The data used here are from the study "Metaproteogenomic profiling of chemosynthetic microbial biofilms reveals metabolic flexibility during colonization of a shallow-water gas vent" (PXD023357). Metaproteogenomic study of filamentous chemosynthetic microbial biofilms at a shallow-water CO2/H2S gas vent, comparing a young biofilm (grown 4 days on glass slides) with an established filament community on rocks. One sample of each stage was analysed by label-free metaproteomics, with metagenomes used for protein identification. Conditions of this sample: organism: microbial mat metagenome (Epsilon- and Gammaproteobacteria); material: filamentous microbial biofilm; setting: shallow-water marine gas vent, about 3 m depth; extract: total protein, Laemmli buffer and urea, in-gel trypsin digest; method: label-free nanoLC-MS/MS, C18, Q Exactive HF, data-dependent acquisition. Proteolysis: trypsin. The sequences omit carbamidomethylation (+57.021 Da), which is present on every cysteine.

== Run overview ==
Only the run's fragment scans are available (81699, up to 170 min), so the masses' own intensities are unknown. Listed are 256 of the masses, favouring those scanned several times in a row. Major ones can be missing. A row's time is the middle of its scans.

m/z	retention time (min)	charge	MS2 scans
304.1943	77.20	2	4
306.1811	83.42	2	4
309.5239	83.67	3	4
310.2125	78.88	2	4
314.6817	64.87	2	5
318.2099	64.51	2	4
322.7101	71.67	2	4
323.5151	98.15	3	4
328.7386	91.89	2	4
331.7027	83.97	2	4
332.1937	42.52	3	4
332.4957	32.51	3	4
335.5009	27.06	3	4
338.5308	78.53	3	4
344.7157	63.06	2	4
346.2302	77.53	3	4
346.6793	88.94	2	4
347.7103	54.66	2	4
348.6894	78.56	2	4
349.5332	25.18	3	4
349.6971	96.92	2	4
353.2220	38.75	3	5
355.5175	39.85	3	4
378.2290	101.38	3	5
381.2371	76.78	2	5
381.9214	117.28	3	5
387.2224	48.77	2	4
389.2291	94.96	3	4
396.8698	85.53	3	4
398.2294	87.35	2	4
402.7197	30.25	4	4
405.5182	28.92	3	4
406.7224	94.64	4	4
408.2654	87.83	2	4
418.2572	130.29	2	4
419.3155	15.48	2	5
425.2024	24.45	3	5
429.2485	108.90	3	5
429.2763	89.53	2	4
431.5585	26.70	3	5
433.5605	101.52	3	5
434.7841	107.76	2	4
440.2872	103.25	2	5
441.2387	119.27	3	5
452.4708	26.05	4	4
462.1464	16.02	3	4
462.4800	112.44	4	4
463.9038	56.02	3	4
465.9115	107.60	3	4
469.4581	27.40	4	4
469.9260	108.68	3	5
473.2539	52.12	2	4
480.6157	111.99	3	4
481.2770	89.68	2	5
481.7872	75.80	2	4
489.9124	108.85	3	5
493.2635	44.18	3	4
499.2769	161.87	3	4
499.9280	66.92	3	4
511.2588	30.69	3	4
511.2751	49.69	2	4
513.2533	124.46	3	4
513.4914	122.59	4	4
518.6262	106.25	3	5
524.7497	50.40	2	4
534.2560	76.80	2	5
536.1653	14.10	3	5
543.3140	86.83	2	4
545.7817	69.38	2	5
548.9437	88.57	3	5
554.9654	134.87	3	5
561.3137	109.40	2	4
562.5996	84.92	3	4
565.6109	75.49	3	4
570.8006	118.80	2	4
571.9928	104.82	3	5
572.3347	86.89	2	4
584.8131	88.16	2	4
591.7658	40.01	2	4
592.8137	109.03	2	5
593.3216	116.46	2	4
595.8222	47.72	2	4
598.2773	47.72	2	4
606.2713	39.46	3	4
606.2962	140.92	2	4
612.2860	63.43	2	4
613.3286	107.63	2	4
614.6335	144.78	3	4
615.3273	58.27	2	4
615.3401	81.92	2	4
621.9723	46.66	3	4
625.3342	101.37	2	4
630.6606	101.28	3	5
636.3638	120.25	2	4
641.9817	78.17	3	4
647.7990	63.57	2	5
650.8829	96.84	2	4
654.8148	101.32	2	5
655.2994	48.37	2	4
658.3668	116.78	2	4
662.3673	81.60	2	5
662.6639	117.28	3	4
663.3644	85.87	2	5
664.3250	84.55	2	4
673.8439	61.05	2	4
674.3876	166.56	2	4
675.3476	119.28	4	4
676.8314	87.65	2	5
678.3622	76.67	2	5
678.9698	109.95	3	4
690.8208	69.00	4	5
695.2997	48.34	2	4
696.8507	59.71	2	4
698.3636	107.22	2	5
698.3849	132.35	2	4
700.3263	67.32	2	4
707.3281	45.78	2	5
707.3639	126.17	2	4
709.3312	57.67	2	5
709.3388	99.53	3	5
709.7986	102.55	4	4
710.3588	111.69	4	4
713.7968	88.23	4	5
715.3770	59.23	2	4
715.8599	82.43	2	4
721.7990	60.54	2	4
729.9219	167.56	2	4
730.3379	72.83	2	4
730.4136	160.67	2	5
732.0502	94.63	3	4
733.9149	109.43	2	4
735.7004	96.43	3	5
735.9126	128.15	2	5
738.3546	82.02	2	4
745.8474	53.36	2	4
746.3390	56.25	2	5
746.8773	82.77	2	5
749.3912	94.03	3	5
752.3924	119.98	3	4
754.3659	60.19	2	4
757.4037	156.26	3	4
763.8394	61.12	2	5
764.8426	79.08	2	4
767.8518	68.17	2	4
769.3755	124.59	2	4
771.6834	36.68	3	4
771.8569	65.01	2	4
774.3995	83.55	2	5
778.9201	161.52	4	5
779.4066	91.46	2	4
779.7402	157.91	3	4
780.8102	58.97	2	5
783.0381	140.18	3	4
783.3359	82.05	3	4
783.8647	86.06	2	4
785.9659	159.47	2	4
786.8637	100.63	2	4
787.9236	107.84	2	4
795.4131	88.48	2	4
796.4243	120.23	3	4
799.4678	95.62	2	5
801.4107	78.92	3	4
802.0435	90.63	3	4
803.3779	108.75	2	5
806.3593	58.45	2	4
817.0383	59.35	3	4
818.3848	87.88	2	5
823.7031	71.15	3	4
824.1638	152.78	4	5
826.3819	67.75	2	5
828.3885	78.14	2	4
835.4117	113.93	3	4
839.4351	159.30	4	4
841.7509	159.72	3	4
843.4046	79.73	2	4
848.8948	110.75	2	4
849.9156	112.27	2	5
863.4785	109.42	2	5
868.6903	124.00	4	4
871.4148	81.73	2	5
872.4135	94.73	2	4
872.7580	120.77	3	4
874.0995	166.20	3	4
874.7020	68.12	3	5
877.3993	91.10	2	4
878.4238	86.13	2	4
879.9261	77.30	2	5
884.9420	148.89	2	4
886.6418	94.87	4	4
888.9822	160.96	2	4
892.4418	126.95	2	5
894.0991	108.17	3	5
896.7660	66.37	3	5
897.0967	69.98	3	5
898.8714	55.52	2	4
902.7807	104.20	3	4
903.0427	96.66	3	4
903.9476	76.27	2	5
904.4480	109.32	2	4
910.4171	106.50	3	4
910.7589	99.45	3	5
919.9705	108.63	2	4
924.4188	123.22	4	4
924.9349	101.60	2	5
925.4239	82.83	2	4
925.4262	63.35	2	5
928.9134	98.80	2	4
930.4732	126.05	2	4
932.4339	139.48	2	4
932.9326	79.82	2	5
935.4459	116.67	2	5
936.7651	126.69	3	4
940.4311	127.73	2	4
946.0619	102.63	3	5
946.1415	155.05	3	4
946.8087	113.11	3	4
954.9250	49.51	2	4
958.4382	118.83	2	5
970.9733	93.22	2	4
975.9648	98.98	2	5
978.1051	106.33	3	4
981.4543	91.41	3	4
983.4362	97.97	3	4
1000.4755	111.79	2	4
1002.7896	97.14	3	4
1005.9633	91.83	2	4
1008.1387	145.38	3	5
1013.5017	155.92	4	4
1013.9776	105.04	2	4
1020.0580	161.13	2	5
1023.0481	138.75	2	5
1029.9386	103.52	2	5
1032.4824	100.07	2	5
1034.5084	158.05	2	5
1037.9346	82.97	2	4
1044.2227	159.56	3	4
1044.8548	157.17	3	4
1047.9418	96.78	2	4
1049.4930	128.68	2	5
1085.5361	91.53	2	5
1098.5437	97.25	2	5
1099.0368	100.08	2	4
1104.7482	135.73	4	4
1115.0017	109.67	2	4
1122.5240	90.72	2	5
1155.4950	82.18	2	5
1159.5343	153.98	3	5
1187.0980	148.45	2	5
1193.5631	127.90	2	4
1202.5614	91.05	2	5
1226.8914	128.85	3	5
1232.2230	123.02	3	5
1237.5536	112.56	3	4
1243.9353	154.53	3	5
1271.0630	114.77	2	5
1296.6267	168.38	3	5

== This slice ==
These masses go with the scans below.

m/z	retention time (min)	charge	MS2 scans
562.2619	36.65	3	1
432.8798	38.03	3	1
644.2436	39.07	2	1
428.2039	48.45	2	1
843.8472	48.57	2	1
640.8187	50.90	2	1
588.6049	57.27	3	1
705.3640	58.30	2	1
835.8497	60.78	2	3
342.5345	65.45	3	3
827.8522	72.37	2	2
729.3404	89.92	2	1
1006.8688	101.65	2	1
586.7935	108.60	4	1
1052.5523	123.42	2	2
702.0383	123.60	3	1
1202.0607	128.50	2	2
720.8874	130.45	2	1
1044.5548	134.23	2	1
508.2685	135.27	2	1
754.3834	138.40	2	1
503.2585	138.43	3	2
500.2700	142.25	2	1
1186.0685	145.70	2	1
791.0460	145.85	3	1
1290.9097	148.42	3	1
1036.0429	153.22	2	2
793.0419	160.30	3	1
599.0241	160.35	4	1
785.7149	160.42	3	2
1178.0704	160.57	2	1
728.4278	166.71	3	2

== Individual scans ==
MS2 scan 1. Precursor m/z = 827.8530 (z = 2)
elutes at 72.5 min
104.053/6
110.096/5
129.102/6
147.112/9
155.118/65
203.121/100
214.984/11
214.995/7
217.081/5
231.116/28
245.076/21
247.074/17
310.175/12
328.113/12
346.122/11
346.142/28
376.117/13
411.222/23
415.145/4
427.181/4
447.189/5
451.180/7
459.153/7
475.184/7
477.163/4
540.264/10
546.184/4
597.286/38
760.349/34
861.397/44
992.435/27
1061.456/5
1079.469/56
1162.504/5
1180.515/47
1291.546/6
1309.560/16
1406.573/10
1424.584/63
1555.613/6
Possible identities:
- VMDETSMTYGETYK - 0.99
Assignments: 147.112 is y1; 310.175 is y2; 411.222 is y3; 540.264 is y4; 597.286 is y5; 760.349 is y6; 861.397 is y7; 992.435 is y8; 1079.469 is y9; 1180.515 is y10; 1309.560 is y11; 1424.584 is y12; 1555.613 is y13; 231.116 is b2; 346.142 is b3; 475.184 is b4; 129.102 is y1-H2O; 1061.456 is y9-H2O; 1162.504 is y10-H2O; 1291.546 is y11-H2O; 1406.573 is y12-H2O; 203.121 is a2; 447.189 is a4; 217.081 is int(DE-CO); 245.076 is int(DE); 247.074 is int(MD); 328.113 is int(DET-H2O); 346.122 is int(DET); 376.117 is int(MDE); 451.180 is int(TYGE); 477.163 is int(MDET); 104.053 is imm M

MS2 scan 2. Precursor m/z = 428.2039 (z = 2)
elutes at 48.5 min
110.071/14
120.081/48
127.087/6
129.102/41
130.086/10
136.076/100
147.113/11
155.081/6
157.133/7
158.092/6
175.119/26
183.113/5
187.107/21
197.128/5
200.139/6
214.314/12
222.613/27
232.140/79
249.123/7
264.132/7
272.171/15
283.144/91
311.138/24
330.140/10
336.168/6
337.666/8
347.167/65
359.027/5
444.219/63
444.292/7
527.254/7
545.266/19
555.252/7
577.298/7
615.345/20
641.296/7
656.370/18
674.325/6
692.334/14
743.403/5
Possible identities:
- YFTPN[Deamidated]GR - 0.99
Assignments: 175.119 is y1; 232.140 is y2; 347.167 is y3; 444.219 is y4; 222.613 is y4^2; 545.266 is y5; 692.334 is y6; 311.138 is b2; 158.092 is y1-NH3; 330.140 is y3-NH3; 527.254 is y5-H2O; 264.132 is y5-H2O^2; 674.325 is y6-H2O; 337.666 is y6-H2O^2; 283.144 is a2; 249.123 is int(FT); 120.081 is imm F; 136.076 is imm Y

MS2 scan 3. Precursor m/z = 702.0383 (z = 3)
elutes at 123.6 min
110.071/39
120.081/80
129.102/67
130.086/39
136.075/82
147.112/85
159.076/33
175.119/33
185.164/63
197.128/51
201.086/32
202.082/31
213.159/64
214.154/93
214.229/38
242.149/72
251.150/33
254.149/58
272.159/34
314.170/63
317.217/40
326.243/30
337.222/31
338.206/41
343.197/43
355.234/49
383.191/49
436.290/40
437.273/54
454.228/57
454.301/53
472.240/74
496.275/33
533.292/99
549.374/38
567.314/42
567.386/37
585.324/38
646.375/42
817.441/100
Possible identities:
- QIIVIVSASNDM[Oxidation]GNISEAVK - 0.90
Assignments: 147.112 is y1; 317.217 is y3; 533.292 is y5; 646.375 is y6; 817.441 is y8; 242.149 is b2; 355.234 is b3; 454.301 is b4; 567.386 is b5; 129.102 is y1-H2O; 130.086 is y1-NH3; 337.222 is b3-H2O; 338.206 is b3-NH3; 436.290 is b4-H2O; 437.273 is b4-NH3; 549.374 is b5-H2O; 214.154 is a2; 159.076 is int(SA); 185.164 is int(IV-CO); 201.086 is int(EA); 202.082 is int(SN); 213.159 is int(IV); 326.243 is int(IIV)

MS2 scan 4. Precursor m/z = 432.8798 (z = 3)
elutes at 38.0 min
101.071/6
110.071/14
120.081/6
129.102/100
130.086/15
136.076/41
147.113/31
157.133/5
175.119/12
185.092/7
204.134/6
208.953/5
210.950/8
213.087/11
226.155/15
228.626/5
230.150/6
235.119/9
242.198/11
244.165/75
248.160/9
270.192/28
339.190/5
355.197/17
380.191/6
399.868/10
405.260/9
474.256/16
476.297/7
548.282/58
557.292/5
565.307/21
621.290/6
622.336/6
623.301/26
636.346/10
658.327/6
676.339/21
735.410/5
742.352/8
Possible identities:
- RLYDQM[Oxidation]TEPK - 0.99
Assignments: 147.113 is y1; 244.165 is y2; 474.256 is y4; 621.290 is y5; 270.192 is b2; 548.282 is b4; 676.339 is b5; 129.102 is y1-H2O; 130.086 is y1-NH3; 226.155 is y2-H2O; 355.197 is y3-H2O; 228.626 is y4-H2O^2; 557.292 is y5-CH4SO; 658.327 is b5-H2O; 242.198 is a2; 405.260 is a3; 101.071 is imm Q; 136.076 is imm Y

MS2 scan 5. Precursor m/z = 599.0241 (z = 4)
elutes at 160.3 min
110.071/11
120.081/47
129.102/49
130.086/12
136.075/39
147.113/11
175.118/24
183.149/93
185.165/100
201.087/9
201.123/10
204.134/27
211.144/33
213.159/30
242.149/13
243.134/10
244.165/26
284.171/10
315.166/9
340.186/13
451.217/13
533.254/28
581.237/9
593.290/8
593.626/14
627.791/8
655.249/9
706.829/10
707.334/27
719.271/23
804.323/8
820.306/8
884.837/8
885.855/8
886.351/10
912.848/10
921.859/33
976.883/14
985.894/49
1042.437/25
Possible identities:
- VLPIEAYGIEMMSMGSLAEEGK + a calcium ion in place of two protons (+37.947 Da) (site open) - 0.40
Assignments: 147.113 is y1; 204.134 is y2; 533.254 is y5; 719.271 is y13^2; 804.323 is y15^2; 885.855 is y16^2; 985.894 is y18^2; 1042.437 is y19^2; 213.159 is b2; 129.102 is y1-H2O; 130.086 is y1-NH3; 315.166 is y3-H2O; 976.883 is y18-H2O^2; 185.165 is a2; 183.149 is int(LP-CO); 201.087 is int(EA); 201.123 is int(SL); 211.144 is int(LP); 243.134 is int(IE); 340.186 is int(PIE); 136.075 is imm Y; 886.351 is y16^2 isotope

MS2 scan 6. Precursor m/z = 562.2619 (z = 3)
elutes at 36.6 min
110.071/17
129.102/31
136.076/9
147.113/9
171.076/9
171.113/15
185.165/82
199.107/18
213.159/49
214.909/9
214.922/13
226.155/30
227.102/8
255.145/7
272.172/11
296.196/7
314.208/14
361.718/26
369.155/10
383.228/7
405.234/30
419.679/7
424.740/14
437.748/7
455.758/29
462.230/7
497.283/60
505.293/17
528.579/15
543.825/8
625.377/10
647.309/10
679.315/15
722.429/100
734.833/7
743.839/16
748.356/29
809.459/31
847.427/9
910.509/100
Possible identities:
- TPEGGVCHVTNAGSNGK - 0.90
Assignments: 147.113 is y1; 462.230 is y5; 647.309 is y7; 748.356 is y8; 847.427 is y9; 679.315 is y14^2; 743.839 is y15^2; 528.579 is y16^3; 199.107 is b2; 419.679 is b8^2; 129.102 is y1-H2O; 734.833 is y15-H2O^2; 171.113 is a2; 110.071 is imm H

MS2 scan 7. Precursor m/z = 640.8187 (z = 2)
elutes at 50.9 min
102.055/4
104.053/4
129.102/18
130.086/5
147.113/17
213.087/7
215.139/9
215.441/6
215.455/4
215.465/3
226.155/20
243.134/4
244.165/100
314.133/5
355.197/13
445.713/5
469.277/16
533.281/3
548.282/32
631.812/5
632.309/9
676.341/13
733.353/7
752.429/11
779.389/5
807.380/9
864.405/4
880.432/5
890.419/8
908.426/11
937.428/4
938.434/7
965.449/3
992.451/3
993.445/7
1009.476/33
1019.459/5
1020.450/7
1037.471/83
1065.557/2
Compared with scan 4, this peptide measures about 15.99 Da lighter. Shared peaks include that scan's b4, b5, y1 and y2.
Possible identities:
- RLYDQMTEPK - 0.99
Assignments: 147.113 is y1; 244.165 is y2; 733.353 is y6; 548.282 is b4; 676.341 is b5; 807.380 is b6; 908.426 is b7; 1037.471 is b8; 129.102 is y1-H2O; 130.086 is y1-NH3; 226.155 is y2-H2O; 355.197 is y3-H2O; 890.419 is b7-H2O; 445.713 is b7-H2O^2; 1019.459 is b8-H2O; 1020.450 is b8-NH3; 779.389 is a6; 880.432 is a7; 1009.476 is a8; 631.812 is parent-H2O^2; 632.309 is parent-NH3^2; 102.055 is imm E; 104.053 is imm M
Another precursor seems to contribute: DTPDTPSVPPQK/2 at m/z 641.32, with 314.133 is b3; 469.277 is y4; 752.429 is y7; 1065.557 is y10

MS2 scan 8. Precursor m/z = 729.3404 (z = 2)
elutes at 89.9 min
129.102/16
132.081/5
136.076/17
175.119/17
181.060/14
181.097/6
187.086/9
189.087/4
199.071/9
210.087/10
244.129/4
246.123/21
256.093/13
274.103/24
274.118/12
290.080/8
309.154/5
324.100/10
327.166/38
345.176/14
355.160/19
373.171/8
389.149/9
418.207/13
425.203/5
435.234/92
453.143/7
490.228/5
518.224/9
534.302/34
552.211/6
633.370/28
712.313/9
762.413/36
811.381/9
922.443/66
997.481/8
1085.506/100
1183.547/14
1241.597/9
Possible identities:
- ESGVYCEVVPYR - 0.99
Assignments: 175.119 is y1; 435.234 is y3; 534.302 is y4; 633.370 is y5; 762.413 is y6; 922.443 is y7; 1085.506 is y8; 1241.597 is y10; 274.103 is b3; 373.171 is b4; 418.207 is y3-NH3; 199.071 is b2-H2O; 256.093 is b3-H2O; 355.160 is b4-H2O; 518.224 is b5-H2O; 189.087 is a2; 345.176 is a4; 244.129 is int(SGV); 290.080 is int(CE); 324.100 is int(YC); 389.149 is int(CEV); 453.143 is int(YCE); 552.211 is int(VYCE); 136.076 is imm Y

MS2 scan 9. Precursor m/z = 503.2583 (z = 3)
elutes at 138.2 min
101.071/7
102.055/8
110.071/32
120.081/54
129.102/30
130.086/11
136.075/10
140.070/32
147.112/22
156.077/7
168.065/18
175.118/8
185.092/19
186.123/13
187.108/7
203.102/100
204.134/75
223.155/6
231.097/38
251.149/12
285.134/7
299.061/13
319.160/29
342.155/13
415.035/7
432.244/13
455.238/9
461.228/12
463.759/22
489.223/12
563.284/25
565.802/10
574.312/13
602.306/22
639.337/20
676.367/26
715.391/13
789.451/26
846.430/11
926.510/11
Possible identities:
- TQ[Deamidated]FGFHLIMLDGK - 0.99
Assignments: 147.112 is y1; 204.134 is y2; 319.160 is y3; 432.244 is y4; 563.284 is y5; 676.367 is y6; 789.451 is y7; 926.510 is y8; 463.759 is y8^2; 565.802 is y10^2; 639.337 is y11^2; 231.097 is b2; 129.102 is y1-H2O; 130.086 is y1-NH3; 186.123 is y2-H2O; 187.108 is y2-NH3; 203.102 is a2; 223.155 is int(HL-CO); 251.149 is int(HL); 285.134 is int(FH); 342.155 is int(GFH); 455.238 is int(GFHL); 489.223 is int(FGFH); 110.071 is imm H; 120.081 is imm F

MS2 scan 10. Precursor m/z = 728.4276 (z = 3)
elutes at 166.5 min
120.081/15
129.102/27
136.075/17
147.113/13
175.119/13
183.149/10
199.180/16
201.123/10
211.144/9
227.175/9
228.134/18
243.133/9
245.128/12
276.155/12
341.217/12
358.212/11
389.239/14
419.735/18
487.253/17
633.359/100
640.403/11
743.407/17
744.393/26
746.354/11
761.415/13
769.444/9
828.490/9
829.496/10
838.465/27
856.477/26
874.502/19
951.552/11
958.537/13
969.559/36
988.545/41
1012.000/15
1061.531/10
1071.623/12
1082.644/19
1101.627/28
Possible identities:
- TSKPLIESILINLQPFLEK - 0.99
Assignments: 147.113 is y1; 276.155 is y2; 389.239 is y3; 633.359 is y5; 761.415 is y6; 874.502 is y7; 988.545 is y8; 1101.627 is y9; 640.403 is b6; 769.444 is b7; 856.477 is b8; 969.559 is b9; 1082.644 is b10; 129.102 is y1-H2O; 743.407 is y6-H2O; 744.393 is y6-NH3; 838.465 is b8-H2O; 419.735 is b8-H2O^2; 951.552 is b9-H2O; 183.149 is int(PL-CO); 199.180 is int(LI-CO); 201.123 is int(SI); 211.144 is int(PL); 227.175 is int(LI); 228.134 is int(IN); 243.133 is int(IE); 245.128 is int(PF); 341.217 is int(LIN); 358.212 is int(PFL); 487.253 is int(PFLE); 120.081 is imm F

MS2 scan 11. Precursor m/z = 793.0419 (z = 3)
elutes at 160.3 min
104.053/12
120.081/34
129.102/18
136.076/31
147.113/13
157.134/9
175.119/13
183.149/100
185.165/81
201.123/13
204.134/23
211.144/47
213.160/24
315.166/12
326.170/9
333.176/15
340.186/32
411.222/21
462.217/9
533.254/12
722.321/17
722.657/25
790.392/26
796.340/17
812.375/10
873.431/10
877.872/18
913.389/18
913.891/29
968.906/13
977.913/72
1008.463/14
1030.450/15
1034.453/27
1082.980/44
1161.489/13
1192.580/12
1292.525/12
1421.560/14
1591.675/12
Possible identities: no confident match

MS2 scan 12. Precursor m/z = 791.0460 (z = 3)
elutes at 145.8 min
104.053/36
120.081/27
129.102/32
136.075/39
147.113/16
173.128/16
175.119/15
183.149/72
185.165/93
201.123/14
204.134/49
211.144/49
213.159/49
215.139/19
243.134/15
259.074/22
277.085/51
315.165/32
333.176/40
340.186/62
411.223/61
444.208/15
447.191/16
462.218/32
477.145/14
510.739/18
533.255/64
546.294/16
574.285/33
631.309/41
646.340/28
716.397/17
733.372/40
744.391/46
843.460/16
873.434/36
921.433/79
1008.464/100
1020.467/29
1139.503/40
Possible identities:
- VLPIEAYGIEM[Oxidation]MSMGSLAEEGK - 0.95
Assignments: 147.113 is y1; 204.134 is y2; 333.176 is y3; 462.218 is y4; 533.255 is y5; 646.340 is y6; 733.372 is y7; 921.433 is y9; 1008.464 is y10; 1139.503 is y11; 213.159 is b2; 843.460 is b8; 129.102 is y1-H2O; 315.165 is y3-H2O; 444.208 is y4-H2O; 185.165 is a2; 173.128 is int(SL-CO); 183.149 is int(LP-CO); 201.123 is int(SL); 211.144 is int(LP); 215.139 is int(IE-CO); 243.134 is int(IE); 259.074 is int(EM[Oxidation]-H2O); 277.085 is int(EM[Oxidation]); 340.186 is int(PIE); 411.223 is int(PIEA); 447.191 is int(GIEM[Oxidation]); 574.285 is int(PIEAY); 631.309 is int(PIEAYG); 104.053 is imm M; 136.075 is imm Y

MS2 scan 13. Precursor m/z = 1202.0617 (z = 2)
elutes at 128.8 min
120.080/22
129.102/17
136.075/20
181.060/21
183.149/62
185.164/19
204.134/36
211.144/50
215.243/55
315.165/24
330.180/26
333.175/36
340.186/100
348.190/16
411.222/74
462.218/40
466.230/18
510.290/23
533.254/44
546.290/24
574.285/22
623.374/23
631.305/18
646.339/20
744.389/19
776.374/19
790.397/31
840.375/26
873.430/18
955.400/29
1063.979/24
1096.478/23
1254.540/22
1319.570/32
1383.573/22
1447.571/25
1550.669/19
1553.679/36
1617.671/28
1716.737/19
Possible identities:
- VLPIEAYGIEM[Dioxidation]M[Oxidation]SMGSLAEEGK - 0.15
- VLPIEAYGIEM[Dioxidation]MSM[Oxidation]GSLAEEGK - 0.10
- VLPIEAYGIEMM[Dioxidation]SM[Oxidation]GSLAEEGK - 0.10
Same sequence; the site is what is uncertain.
Assignments (top candidate): 204.134 is y2; 333.175 is y3; 462.218 is y4; 533.254 is y5; 646.339 is y6; 790.397 is y8; 1447.571 is y13; 1617.671 is y15; 623.374 is b6; 129.102 is y1-H2O; 315.165 is y3-H2O; 1383.573 is y13-CH4SO; 1553.679 is y15-CH4SO; 1716.737 is y16-CH4SO; 185.164 is a2; 340.186 is int(PIE); 411.222 is int(PIEA); 574.285 is int(PIEAY); 631.305 is int(PIEAYG); 136.075 is imm Y

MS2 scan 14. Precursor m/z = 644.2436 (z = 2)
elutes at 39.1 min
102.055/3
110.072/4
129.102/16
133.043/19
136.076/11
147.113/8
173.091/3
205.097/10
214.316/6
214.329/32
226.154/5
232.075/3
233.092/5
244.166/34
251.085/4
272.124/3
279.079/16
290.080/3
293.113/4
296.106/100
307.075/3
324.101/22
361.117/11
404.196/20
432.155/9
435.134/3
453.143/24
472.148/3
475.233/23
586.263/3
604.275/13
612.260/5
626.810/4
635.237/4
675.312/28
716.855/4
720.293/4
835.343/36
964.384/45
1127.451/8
Possible identities:
- CYECAEACPK - 0.99
Assignments: 147.113 is y1; 244.166 is y2; 404.196 is y3; 475.233 is y4; 604.275 is y5; 675.312 is y6; 835.343 is y7; 964.384 is y8; 1127.451 is y9; 324.101 is b2; 453.143 is b3; 129.102 is y1-H2O; 226.154 is y2-H2O; 586.263 is y5-H2O; 435.134 is b3-H2O; 133.043 is a1; 296.106 is a2; 635.237 is parent-H2O^2; 232.075 is int(CA); 272.124 is int(AEA); 290.080 is int(EC); 293.113 is int(YE); 361.117 is int(ECA); 432.155 is int(CAEA); 102.055 is imm E; 136.076 is imm Y

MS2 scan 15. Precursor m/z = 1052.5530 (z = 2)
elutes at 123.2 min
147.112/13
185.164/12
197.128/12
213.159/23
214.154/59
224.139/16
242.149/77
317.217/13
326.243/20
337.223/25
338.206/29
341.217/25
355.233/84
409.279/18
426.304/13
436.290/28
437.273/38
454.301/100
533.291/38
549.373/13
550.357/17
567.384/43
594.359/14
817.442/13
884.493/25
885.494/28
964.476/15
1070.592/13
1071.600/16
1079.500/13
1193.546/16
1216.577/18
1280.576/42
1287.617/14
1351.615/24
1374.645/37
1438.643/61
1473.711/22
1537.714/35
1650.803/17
The same neutral mass as scan 3, in a different charge state and at about the same time. Recurring here: that scan's b2, b3, b4, b5, y1, y3, y5 and y8.
Possible identities:
- QIIVIVSASNDM[Oxidation]GNISEAVK - 0.99
Assignments: 147.112 is y1; 317.217 is y3; 533.291 is y5; 817.442 is y8; 964.476 is y9; 1079.500 is y10; 1193.546 is y11; 1280.576 is y12; 1351.615 is y13; 1438.643 is y14; 1537.714 is y15; 1650.803 is y16; 242.149 is b2; 355.233 is b3; 454.301 is b4; 567.384 is b5; 1216.577 is y12-CH4SO; 1287.617 is y13-CH4SO; 1374.645 is y14-CH4SO; 1473.711 is y15-CH4SO; 224.139 is b2-H2O; 337.223 is b3-H2O; 338.206 is b3-NH3; 436.290 is b4-H2O; 437.273 is b4-NH3; 549.373 is b5-H2O; 550.357 is b5-NH3; 214.154 is a2; 426.304 is a4; 185.164 is int(IV-CO); 213.159 is int(IV); 326.243 is int(IIV)

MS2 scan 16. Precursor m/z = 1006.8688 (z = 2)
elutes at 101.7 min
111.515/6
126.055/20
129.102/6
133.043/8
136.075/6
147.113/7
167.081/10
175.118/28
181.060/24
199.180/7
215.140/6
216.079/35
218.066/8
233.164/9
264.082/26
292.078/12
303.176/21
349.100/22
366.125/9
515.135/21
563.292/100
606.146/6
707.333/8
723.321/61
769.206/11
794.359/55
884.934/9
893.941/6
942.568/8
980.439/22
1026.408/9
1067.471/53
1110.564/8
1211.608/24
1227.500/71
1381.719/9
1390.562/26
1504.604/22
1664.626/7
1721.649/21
Possible identities:
- CMGCNYCSWACPYGAR - 0.99
Assignments: 175.118 is y1; 303.176 is y3; 563.292 is y5; 723.321 is y6; 794.359 is y7; 980.439 is y8; 1067.471 is y9; 1227.500 is y10; 1390.562 is y11; 1504.604 is y12; 1664.626 is y13; 1721.649 is y14; 292.078 is b2; 349.100 is b3; 606.146 is b5-NH3; 769.206 is b6-NH3; 133.043 is a1; 264.082 is a2; 136.075 is imm Y

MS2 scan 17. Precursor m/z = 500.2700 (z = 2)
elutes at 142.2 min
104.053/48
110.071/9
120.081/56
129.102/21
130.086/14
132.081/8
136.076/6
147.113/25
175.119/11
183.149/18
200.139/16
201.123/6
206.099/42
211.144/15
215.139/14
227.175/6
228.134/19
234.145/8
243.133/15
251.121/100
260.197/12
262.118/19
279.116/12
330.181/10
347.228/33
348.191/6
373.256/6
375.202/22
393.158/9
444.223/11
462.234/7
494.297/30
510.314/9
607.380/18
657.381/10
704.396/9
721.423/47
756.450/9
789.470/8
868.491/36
Possible identities:
- MFNLFSLK - 0.99
Assignments: 147.113 is y1; 260.197 is y2; 347.228 is y3; 494.297 is y4; 607.380 is y5; 721.423 is y6; 868.491 is y7; 279.116 is b2; 393.158 is b3; 129.102 is y1-H2O; 130.086 is y1-NH3; 704.396 is y6-NH3; 251.121 is a2; 200.139 is int(NL-CO); 201.123 is int(SL); 228.134 is int(NL); 262.118 is int(FN); 330.181 is int(LFS-H2O); 348.191 is int(LFS); 375.202 is int(FNL); 462.234 is int(NLFS); 104.053 is imm M; 120.081 is imm F

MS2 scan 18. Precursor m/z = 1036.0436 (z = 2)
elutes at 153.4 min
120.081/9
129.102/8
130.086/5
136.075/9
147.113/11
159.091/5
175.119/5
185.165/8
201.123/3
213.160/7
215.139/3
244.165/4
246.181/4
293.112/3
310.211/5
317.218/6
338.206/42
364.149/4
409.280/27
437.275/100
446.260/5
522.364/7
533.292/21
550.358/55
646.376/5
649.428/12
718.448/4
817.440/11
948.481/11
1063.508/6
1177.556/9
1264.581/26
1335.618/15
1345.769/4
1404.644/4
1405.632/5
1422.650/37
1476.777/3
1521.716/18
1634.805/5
Relative to scan 15, the neutral mass is about 33.02 Da lighter. Recurring here: that scan's y1, y3, y5 and y8.
Possible identities:
- [Gln->pyro-Glu]-QIIVIVSASNDMGNISEAVK - 0.99
Assignments: 147.113 is y1; 246.181 is y2; 317.218 is y3; 446.260 is y4; 533.292 is y5; 646.376 is y6; 817.440 is y8; 948.481 is y9; 1063.508 is y10; 1177.556 is y11; 1264.581 is y12; 1335.618 is y13; 1422.650 is y14; 1521.716 is y15; 1634.805 is y16; 338.206 is b3; 437.275 is b4; 550.358 is b5; 649.428 is b6; 129.102 is y1-H2O; 130.086 is y1-NH3; 1404.644 is y14-H2O; 1405.632 is y14-NH3; 718.448 is b7-H2O; 310.211 is a3; 409.280 is a4; 522.364 is a5; 185.165 is int(IV-CO); 201.123 is int(IS); 213.160 is int(IV)

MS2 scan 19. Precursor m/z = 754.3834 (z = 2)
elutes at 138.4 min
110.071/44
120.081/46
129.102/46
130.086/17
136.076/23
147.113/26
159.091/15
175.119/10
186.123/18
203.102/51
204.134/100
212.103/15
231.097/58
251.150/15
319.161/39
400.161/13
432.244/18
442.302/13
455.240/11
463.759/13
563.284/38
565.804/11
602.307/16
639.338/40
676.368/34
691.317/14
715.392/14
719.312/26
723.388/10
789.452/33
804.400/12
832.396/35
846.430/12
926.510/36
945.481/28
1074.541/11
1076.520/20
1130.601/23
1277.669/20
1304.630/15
Same neutral mass as scan 9, at another charge and at about the same time. Shared peaks include that scan's y4, y5, y6, y7, y8, y8^2, y10^2 and y11^2.
Possible identities:
- TQ[Deamidated]FGFHLIMLDGK - 0.99
Assignments: 147.113 is y1; 204.134 is y2; 319.161 is y3; 432.244 is y4; 563.284 is y5; 676.368 is y6; 789.452 is y7; 926.510 is y8; 463.759 is y8^2; 1130.601 is y10; 565.804 is y10^2; 1277.669 is y11; 639.338 is y11^2; 231.097 is b2; 719.312 is b6; 832.396 is b7; 945.481 is b8; 1076.520 is b9; 1304.630 is b11; 129.102 is y1-H2O; 130.086 is y1-NH3; 186.123 is y2-H2O; 203.102 is a2; 691.317 is a6; 804.400 is a7; 251.150 is int(HL); 455.240 is int(GFHL); 110.071 is imm H; 120.081 is imm F

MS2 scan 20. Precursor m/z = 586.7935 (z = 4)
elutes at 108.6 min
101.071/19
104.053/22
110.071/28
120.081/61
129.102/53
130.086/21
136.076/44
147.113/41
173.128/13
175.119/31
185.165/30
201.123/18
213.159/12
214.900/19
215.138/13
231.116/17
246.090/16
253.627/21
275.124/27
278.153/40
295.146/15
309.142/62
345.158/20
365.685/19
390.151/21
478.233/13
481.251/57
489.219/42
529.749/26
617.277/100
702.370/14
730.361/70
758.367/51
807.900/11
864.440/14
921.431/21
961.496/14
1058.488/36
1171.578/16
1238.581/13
Possible identities:
- HHDVQLVGGMVLHENSIAEMK - 0.99
Assignments: 147.113 is y1; 278.153 is y2; 478.233 is y4; 921.431 is y8; 1058.488 is y9; 529.749 is y9^2; 1171.578 is y10; 758.367 is y14^2; 807.900 is y15^2; 864.440 is y16^2; 275.124 is b2; 390.151 is b3; 489.219 is b4; 617.277 is b5; 309.142 is b5^2; 730.361 is b6; 365.685 is b6^2; 129.102 is y1-H2O; 130.086 is y1-NH3; 702.370 is a6; 173.128 is int(SI-CO); 185.165 is int(LV-CO); 201.123 is int(SI); 213.159 is int(LV); 231.116 is int(MV); 246.090 is int(GGM); 345.158 is int(VGGM); 101.071 is imm Q; 104.053 is imm M; 110.071 is imm H

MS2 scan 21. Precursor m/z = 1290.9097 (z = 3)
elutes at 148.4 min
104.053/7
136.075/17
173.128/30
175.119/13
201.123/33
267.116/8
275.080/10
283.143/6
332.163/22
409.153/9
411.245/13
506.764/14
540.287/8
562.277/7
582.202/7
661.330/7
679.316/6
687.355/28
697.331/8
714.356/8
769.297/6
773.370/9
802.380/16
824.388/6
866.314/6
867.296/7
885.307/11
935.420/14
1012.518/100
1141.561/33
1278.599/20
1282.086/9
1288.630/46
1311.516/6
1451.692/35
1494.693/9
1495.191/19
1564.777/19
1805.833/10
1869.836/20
Possible identities:
- SIMYNCNPETVSTDYDTSDILYFEPIDFEHVR - 0.90
Assignments: 175.119 is y1; 411.245 is y3; 540.287 is y4; 687.355 is y5; 802.380 is y6; 1012.518 is y8; 506.764 is y8^2; 1141.561 is y9; 1288.630 is y10; 1451.692 is y11; 1564.777 is y12; 1494.693 is y25^2; 201.123 is b2; 332.163 is b3; 769.297 is b6; 562.277 is y9-H2O^2; 866.314 is b7-NH3; 173.128 is a2; 275.080 is int(NC); 409.153 is int(MYN); 104.053 is imm M; 136.075 is imm Y; 1495.191 is y25^2 isotope

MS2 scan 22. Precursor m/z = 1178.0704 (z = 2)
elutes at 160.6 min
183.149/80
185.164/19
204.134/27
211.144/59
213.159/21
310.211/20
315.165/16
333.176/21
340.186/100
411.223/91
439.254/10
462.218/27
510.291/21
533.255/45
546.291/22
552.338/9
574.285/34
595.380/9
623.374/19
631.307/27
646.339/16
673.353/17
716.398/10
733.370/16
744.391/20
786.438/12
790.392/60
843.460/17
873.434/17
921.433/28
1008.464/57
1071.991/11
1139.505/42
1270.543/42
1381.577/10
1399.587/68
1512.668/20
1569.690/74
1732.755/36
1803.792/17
Against scan 12, this peptide measures about 15.99 Da lighter. Shared peaks include that scan's y3, y4, y5, y6, y7, y9, y10 and y11.
Possible identities:
- VLPIEAYGIEMMSMGSLAEEGK - 0.99
Assignments: 204.134 is y2; 333.176 is y3; 462.218 is y4; 533.255 is y5; 646.339 is y6; 733.370 is y7; 790.392 is y8; 921.433 is y9; 1008.464 is y10; 1139.505 is y11; 1270.543 is y12; 1399.587 is y13; 1512.668 is y14; 1569.690 is y15; 1732.755 is y16; 1803.792 is y17; 1071.991 is y20^2; 213.159 is b2; 310.211 is b3; 552.338 is b5; 623.374 is b6; 786.438 is b7; 843.460 is b8; 315.165 is y3-H2O; 1381.577 is y13-H2O; 185.164 is a2; 595.380 is a6; 183.149 is int(LP-CO); 211.144 is int(LP); 340.186 is int(PIE); 411.223 is int(PIEA); 574.285 is int(PIEAY); 631.307 is int(PIEAYG)

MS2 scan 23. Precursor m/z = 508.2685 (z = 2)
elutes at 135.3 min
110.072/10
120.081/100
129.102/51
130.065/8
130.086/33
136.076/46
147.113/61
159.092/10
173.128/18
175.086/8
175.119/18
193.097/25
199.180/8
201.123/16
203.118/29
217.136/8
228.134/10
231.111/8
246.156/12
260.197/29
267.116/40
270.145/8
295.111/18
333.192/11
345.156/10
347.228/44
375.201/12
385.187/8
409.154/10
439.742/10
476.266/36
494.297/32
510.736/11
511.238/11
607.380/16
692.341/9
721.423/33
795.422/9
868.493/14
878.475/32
Relative to scan 17, the neutral mass is about 16.00 Da heavier. Shared peaks include that scan's y1, y2, y3, y4, y5, y6 and y7. Moved by the same mass: scan 17's b2 to 295.111, b3 to 409.154.
Possible identities:
- M[Oxidation]FNLFSLK - 0.99
Assignments: 147.113 is y1; 260.197 is y2; 347.228 is y3; 494.297 is y4; 607.380 is y5; 721.423 is y6; 868.493 is y7; 295.111 is b2; 409.154 is b3; 129.102 is y1-H2O; 130.086 is y1-NH3; 231.111 is b2-CH4SO; 345.156 is b3-CH4SO; 692.341 is b6-CH4SO; 267.116 is a2; 476.266 is parent-CH4SO^2; 173.128 is int(SL-CO); 201.123 is int(SL); 228.134 is int(NL); 375.201 is int(FNL); 120.081 is imm F

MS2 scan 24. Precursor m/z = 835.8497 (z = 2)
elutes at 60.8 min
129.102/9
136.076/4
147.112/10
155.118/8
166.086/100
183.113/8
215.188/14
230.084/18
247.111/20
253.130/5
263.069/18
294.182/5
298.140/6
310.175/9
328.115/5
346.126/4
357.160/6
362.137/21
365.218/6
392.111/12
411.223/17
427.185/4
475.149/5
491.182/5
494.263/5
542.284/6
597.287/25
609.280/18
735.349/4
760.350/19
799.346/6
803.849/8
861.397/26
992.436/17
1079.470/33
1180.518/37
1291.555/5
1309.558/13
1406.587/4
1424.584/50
Relative to scan 1, this peptide measures about 15.99 Da heavier. Shared peaks include scan 1's y5, y6, y7, y8, y9, y10, y11 and y12. Shifted by that mass: that scan's b2 to 247.111, b3 to 362.137, b4 to 491.182.
Possible identities:
- VM[Oxidation]DETSMTYGETYK - 0.99
Assignments: 147.112 is y1; 310.175 is y2; 411.223 is y3; 597.287 is y5; 760.350 is y6; 861.397 is y7; 992.436 is y8; 1079.470 is y9; 1180.518 is y10; 1309.558 is y11; 1424.584 is y12; 247.111 is b2; 362.137 is b3; 491.182 is b4; 129.102 is y1-H2O; 1291.555 is y11-H2O; 1406.587 is y12-H2O; 183.113 is b2-CH4SO; 298.140 is b3-CH4SO; 427.185 is b4-CH4SO; 803.849 is parent-CH4SO^2; 263.069 is int(M[Oxidation]D); 328.115 is int(DET-H2O); 346.126 is int(DET); 392.111 is int(M[Oxidation]DE); 136.076 is imm Y

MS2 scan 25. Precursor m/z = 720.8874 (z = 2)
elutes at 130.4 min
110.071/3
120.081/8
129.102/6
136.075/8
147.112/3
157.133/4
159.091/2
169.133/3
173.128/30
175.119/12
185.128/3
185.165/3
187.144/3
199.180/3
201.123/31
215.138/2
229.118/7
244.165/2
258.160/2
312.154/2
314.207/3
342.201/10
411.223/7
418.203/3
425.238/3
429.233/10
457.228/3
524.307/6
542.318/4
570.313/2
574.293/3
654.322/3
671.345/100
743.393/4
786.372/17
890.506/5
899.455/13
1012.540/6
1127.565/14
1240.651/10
Possible identities:
- TVIDLLDPGVQDR - 0.99
Assignments: 175.119 is y1; 418.203 is y3; 574.293 is y5; 671.345 is y6; 786.372 is y7; 899.455 is y8; 1012.540 is y9; 1127.565 is y10; 1240.651 is y11; 201.123 is b2; 314.207 is b3; 429.233 is b4; 542.318 is b5; 654.322 is y6-NH3; 411.223 is b4-H2O; 524.307 is b5-H2O; 173.128 is a2; 229.118 is int(ID); 342.201 is int(IDL); 457.228 is int(DLLD)

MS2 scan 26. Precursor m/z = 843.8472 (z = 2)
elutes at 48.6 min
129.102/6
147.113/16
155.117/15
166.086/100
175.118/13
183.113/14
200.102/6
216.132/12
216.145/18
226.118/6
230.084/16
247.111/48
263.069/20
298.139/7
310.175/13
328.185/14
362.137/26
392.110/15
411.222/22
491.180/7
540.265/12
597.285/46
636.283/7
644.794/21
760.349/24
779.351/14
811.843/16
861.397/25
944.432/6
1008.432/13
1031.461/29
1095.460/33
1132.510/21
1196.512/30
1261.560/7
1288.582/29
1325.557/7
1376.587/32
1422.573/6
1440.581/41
Against scan 24, the neutral mass is about 16.00 Da heavier. The peaks in common include scan 24's b3, b4, y1, y2, y3, y5, y6 and y7. Moved by the same mass: scan 24's y8 to 1008.432, y9 to 1095.460, y10 to 1196.512, y11 to 1325.557, y12 to 1440.581.
Possible identities:
- VM[Oxidation]DETSM[Oxidation]TYGETYK - 0.99
Assignments: 147.113 is y1; 310.175 is y2; 411.222 is y3; 540.265 is y4; 597.285 is y5; 760.349 is y6; 861.397 is y7; 1008.432 is y8; 1095.460 is y9; 1196.512 is y10; 1325.557 is y11; 1440.581 is y12; 247.111 is b2; 362.137 is b3; 491.180 is b4; 129.102 is y1-H2O; 944.432 is y8-CH4SO; 1031.461 is y9-CH4SO; 1132.510 is y10-CH4SO; 1261.560 is y11-CH4SO; 1376.587 is y12-CH4SO; 1422.573 is y12-H2O; 183.113 is b2-CH4SO; 298.139 is b3-CH4SO; 811.843 is parent-CH4SO^2; 263.069 is int(M[Oxidation]D); 392.110 is int(M[Oxidation]DE)

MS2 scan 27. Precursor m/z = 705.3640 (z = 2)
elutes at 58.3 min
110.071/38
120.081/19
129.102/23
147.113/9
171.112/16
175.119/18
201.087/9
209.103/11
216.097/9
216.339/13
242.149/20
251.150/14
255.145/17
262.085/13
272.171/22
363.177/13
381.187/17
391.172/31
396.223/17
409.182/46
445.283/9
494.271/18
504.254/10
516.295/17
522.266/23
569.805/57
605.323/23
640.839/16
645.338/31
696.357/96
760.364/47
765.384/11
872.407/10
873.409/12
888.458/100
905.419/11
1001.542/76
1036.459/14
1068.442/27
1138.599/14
Possible identities:
- EAAHLKDELMPR - 0.99
Assignments: 175.119 is y1; 272.171 is y2; 516.295 is y4; 645.338 is y5; 760.364 is y6; 888.458 is y7; 1001.542 is y8; 1138.599 is y9; 569.805 is y9^2; 605.323 is y10^2; 640.839 is y11^2; 201.087 is b2; 409.182 is b4; 522.266 is b5; 765.384 is b7; 255.145 is y2-NH3; 391.172 is b4-H2O; 381.187 is a4; 494.271 is a5; 696.357 is parent-H2O^2; 209.103 is int(AH); 251.150 is int(HL); 110.071 is imm H

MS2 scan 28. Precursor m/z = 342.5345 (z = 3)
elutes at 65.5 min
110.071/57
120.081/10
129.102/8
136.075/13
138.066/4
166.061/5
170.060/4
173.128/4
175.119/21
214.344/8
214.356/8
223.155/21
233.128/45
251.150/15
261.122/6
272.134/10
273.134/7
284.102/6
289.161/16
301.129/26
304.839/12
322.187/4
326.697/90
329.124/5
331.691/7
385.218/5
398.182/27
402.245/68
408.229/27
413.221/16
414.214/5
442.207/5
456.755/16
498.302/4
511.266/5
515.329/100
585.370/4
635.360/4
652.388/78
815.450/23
Possible identities:
- LPYHIINR - 0.99
Assignments: 175.119 is y1; 289.161 is y2; 402.245 is y3; 515.329 is y4; 652.388 is y5; 326.697 is y5^2; 815.450 is y6; 408.229 is y6^2; 456.755 is y7^2; 304.839 is y7^3; 511.266 is b4; 272.134 is y2-NH3; 385.218 is y3-NH3; 498.302 is y4-NH3; 635.360 is y5-NH3; 223.155 is int(HI-CO); 233.128 is int(PY-CO); 251.150 is int(HI); 261.122 is int(PY); 273.134 is int(YH-CO); 301.129 is int(YH); 398.182 is int(PYH); 414.214 is int(YHI); 110.071 is imm H; 136.075 is imm Y

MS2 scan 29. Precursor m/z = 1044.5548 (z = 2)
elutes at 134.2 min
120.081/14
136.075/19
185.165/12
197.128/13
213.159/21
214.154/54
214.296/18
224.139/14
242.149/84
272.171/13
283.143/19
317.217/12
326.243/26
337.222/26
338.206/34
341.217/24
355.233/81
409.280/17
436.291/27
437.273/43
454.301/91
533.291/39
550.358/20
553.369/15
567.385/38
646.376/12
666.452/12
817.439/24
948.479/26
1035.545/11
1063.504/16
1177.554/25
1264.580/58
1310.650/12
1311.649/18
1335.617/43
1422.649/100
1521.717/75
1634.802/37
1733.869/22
Against scan 15, this peptide measures about 16.00 Da lighter. Shared peaks include that scan's b2, b3, b4, b5, y3, y5 and y8. Shifted by that mass: that scan's y9 to 948.479, y10 to 1063.504, y11 to 1177.554, y12 to 1264.580, y13 to 1335.617.
Possible identities:
- QIIVIVSASNDMGNISEAVK - 0.99
Assignments: 317.217 is y3; 533.291 is y5; 646.376 is y6; 817.439 is y8; 948.479 is y9; 1063.504 is y10; 1177.554 is y11; 1264.580 is y12; 1335.617 is y13; 1422.649 is y14; 1521.717 is y15; 1634.802 is y16; 1733.869 is y17; 242.149 is b2; 355.233 is b3; 454.301 is b4; 567.385 is b5; 666.452 is b6; 224.139 is b2-H2O; 337.222 is b3-H2O; 338.206 is b3-NH3; 436.291 is b4-H2O; 437.273 is b4-NH3; 550.358 is b5-NH3; 1311.649 is b13-NH3; 214.154 is a2; 1035.545 is parent-H2O^2; 185.165 is int(IV-CO); 213.159 is int(IV); 326.243 is int(IIV)

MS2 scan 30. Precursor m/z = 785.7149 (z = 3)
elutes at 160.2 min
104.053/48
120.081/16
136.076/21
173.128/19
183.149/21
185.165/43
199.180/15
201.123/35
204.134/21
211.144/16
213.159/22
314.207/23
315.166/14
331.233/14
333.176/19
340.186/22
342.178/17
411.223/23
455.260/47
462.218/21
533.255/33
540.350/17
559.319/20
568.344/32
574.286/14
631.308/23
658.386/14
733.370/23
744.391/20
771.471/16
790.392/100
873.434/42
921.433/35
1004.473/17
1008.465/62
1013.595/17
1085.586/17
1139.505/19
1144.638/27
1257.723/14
The same neutral mass as scan 22, in a different charge state and at about the same time. Recurring here: scan 22's y3, y4, y5, y7, y8, y9, y10 and y11.
Possible identities:
- VLPIEAYGIEMMSMGSLAEEGK - 0.99
Assignments: 204.134 is y2; 333.176 is y3; 462.218 is y4; 533.255 is y5; 733.370 is y7; 790.392 is y8; 921.433 is y9; 1008.465 is y10; 1139.505 is y11; 213.159 is b2; 1085.586 is b10; 315.166 is y3-H2O; 185.165 is a2; 183.149 is int(LP-CO); 211.144 is int(LP); 340.186 is int(PIE); 411.223 is int(PIEA); 574.286 is int(PIEAY); 631.308 is int(PIEAYG); 104.053 is imm M; 136.076 is imm Y
Another precursor seems to contribute: TVIIMELINNVALK/2 at m/z 785.97, with 201.123 is b2; 314.207 is b3; 331.233 is y3; 658.386 is y6; 771.471 is y7; 1013.595 is y9; 1144.638 is y10; 1257.723 is y11

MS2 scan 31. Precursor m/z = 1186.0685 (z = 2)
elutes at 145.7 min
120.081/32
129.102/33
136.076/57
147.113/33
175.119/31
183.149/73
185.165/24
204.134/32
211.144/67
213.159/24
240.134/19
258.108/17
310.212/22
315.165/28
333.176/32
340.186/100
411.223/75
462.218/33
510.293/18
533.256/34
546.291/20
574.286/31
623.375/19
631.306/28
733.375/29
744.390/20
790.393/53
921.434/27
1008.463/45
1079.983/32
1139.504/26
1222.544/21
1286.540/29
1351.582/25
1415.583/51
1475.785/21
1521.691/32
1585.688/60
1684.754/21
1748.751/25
Same neutral mass as scan 12, in a different charge state and at about the same time. Recurring here: that scan's y2, y3, y4, y5, y7, y9, y10 and y11.
Possible identities:
- VLPIEAYGIEM[Oxidation]MSMGSLAEEGK - 0.95
Assignments: 147.113 is y1; 204.134 is y2; 333.176 is y3; 462.218 is y4; 533.256 is y5; 733.375 is y7; 790.393 is y8; 921.434 is y9; 1008.463 is y10; 1139.504 is y11; 1286.540 is y12; 1415.583 is y13; 1585.688 is y15; 1748.751 is y16; 1079.983 is y20^2; 213.159 is b2; 310.212 is b3; 623.375 is b6; 129.102 is y1-H2O; 315.165 is y3-H2O; 1222.544 is y12-CH4SO; 1351.582 is y13-CH4SO; 1521.691 is y15-CH4SO; 1684.754 is y16-CH4SO; 185.165 is a2; 183.149 is int(LP-CO); 211.144 is int(LP); 340.186 is int(PIE); 411.223 is int(PIEA); 574.286 is int(PIEAY); 631.306 is int(PIEAYG); 136.076 is imm Y

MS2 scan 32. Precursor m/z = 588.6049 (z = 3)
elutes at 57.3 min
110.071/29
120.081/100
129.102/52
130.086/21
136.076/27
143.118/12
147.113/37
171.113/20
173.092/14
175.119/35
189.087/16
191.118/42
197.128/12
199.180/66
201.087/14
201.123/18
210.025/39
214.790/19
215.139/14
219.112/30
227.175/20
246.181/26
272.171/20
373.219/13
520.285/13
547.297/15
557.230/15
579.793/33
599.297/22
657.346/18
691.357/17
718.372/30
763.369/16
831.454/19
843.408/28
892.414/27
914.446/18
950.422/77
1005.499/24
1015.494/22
Possible identities:
- FAEASNETAGEHFTPR - 0.99
Assignments: 175.119 is y1; 272.171 is y2; 373.219 is y3; 520.285 is y4; 657.346 is y5; 843.408 is y7; 914.446 is y8; 1015.494 is y9; 219.112 is b2; 191.118 is a2; 110.071 is imm H; 120.081 is imm F

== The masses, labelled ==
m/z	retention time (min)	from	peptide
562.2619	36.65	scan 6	TPEGGVCHVTNAGSNGK
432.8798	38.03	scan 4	RLYDQM[Oxidation]TEPK
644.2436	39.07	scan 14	CYECAEACPK
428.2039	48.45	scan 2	YFTPN[Deamidated]GR
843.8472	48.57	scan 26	VM[Oxidation]DETSM[Oxidation]TYGETYK
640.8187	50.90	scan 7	RLYDQMTEPK
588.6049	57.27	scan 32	FAEASNETAGEHFTPR
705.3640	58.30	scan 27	EAAHLKDELMPR
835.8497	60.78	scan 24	VM[Oxidation]DETSMTYGETYK
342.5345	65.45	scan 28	LPYHIINR
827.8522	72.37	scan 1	VMDETSMTYGETYK
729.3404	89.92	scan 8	ESGVYCEVVPYR
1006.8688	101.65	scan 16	CMGCNYCSWACPYGAR
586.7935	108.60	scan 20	HHDVQLVGGMVLHENSIAEMK
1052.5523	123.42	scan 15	QIIVIVSASNDM[Oxidation]GNISEAVK
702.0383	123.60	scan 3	QIIVIVSASNDM[Oxidation]GNISEAVK
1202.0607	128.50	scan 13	VLPIEAYGIEM[Dioxidation]M[Oxidation]SMGSLAEEGK (only a guess)
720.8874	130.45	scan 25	TVIDLLDPGVQDR
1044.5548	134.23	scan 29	QIIVIVSASNDMGNISEAVK
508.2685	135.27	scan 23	M[Oxidation]FNLFSLK
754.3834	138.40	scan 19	TQ[Deamidated]FGFHLIMLDGK
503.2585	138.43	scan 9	TQ[Deamidated]FGFHLIMLDGK
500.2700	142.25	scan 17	MFNLFSLK
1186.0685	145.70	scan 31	VLPIEAYGIEM[Oxidation]MSMGSLAEEGK
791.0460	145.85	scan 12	VLPIEAYGIEM[Oxidation]MSMGSLAEEGK
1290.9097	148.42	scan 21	SIMYNCNPETVSTDYDTSDILYFEPIDFEHVR
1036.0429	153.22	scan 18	[Gln->pyro-Glu]-QIIVIVSASNDMGNISEAVK
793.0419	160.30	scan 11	no label
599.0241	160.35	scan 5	VLPIEAYGIEMMSMGSLAEEGK with a calcium ion in place of two protons (+37.947 Da); the site is not settled (only a guess)
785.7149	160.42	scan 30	VLPIEAYGIEMMSMGSLAEEGK
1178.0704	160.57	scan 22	VLPIEAYGIEMMSMGSLAEEGK
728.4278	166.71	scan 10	TSKPLIESILINLQPFLEK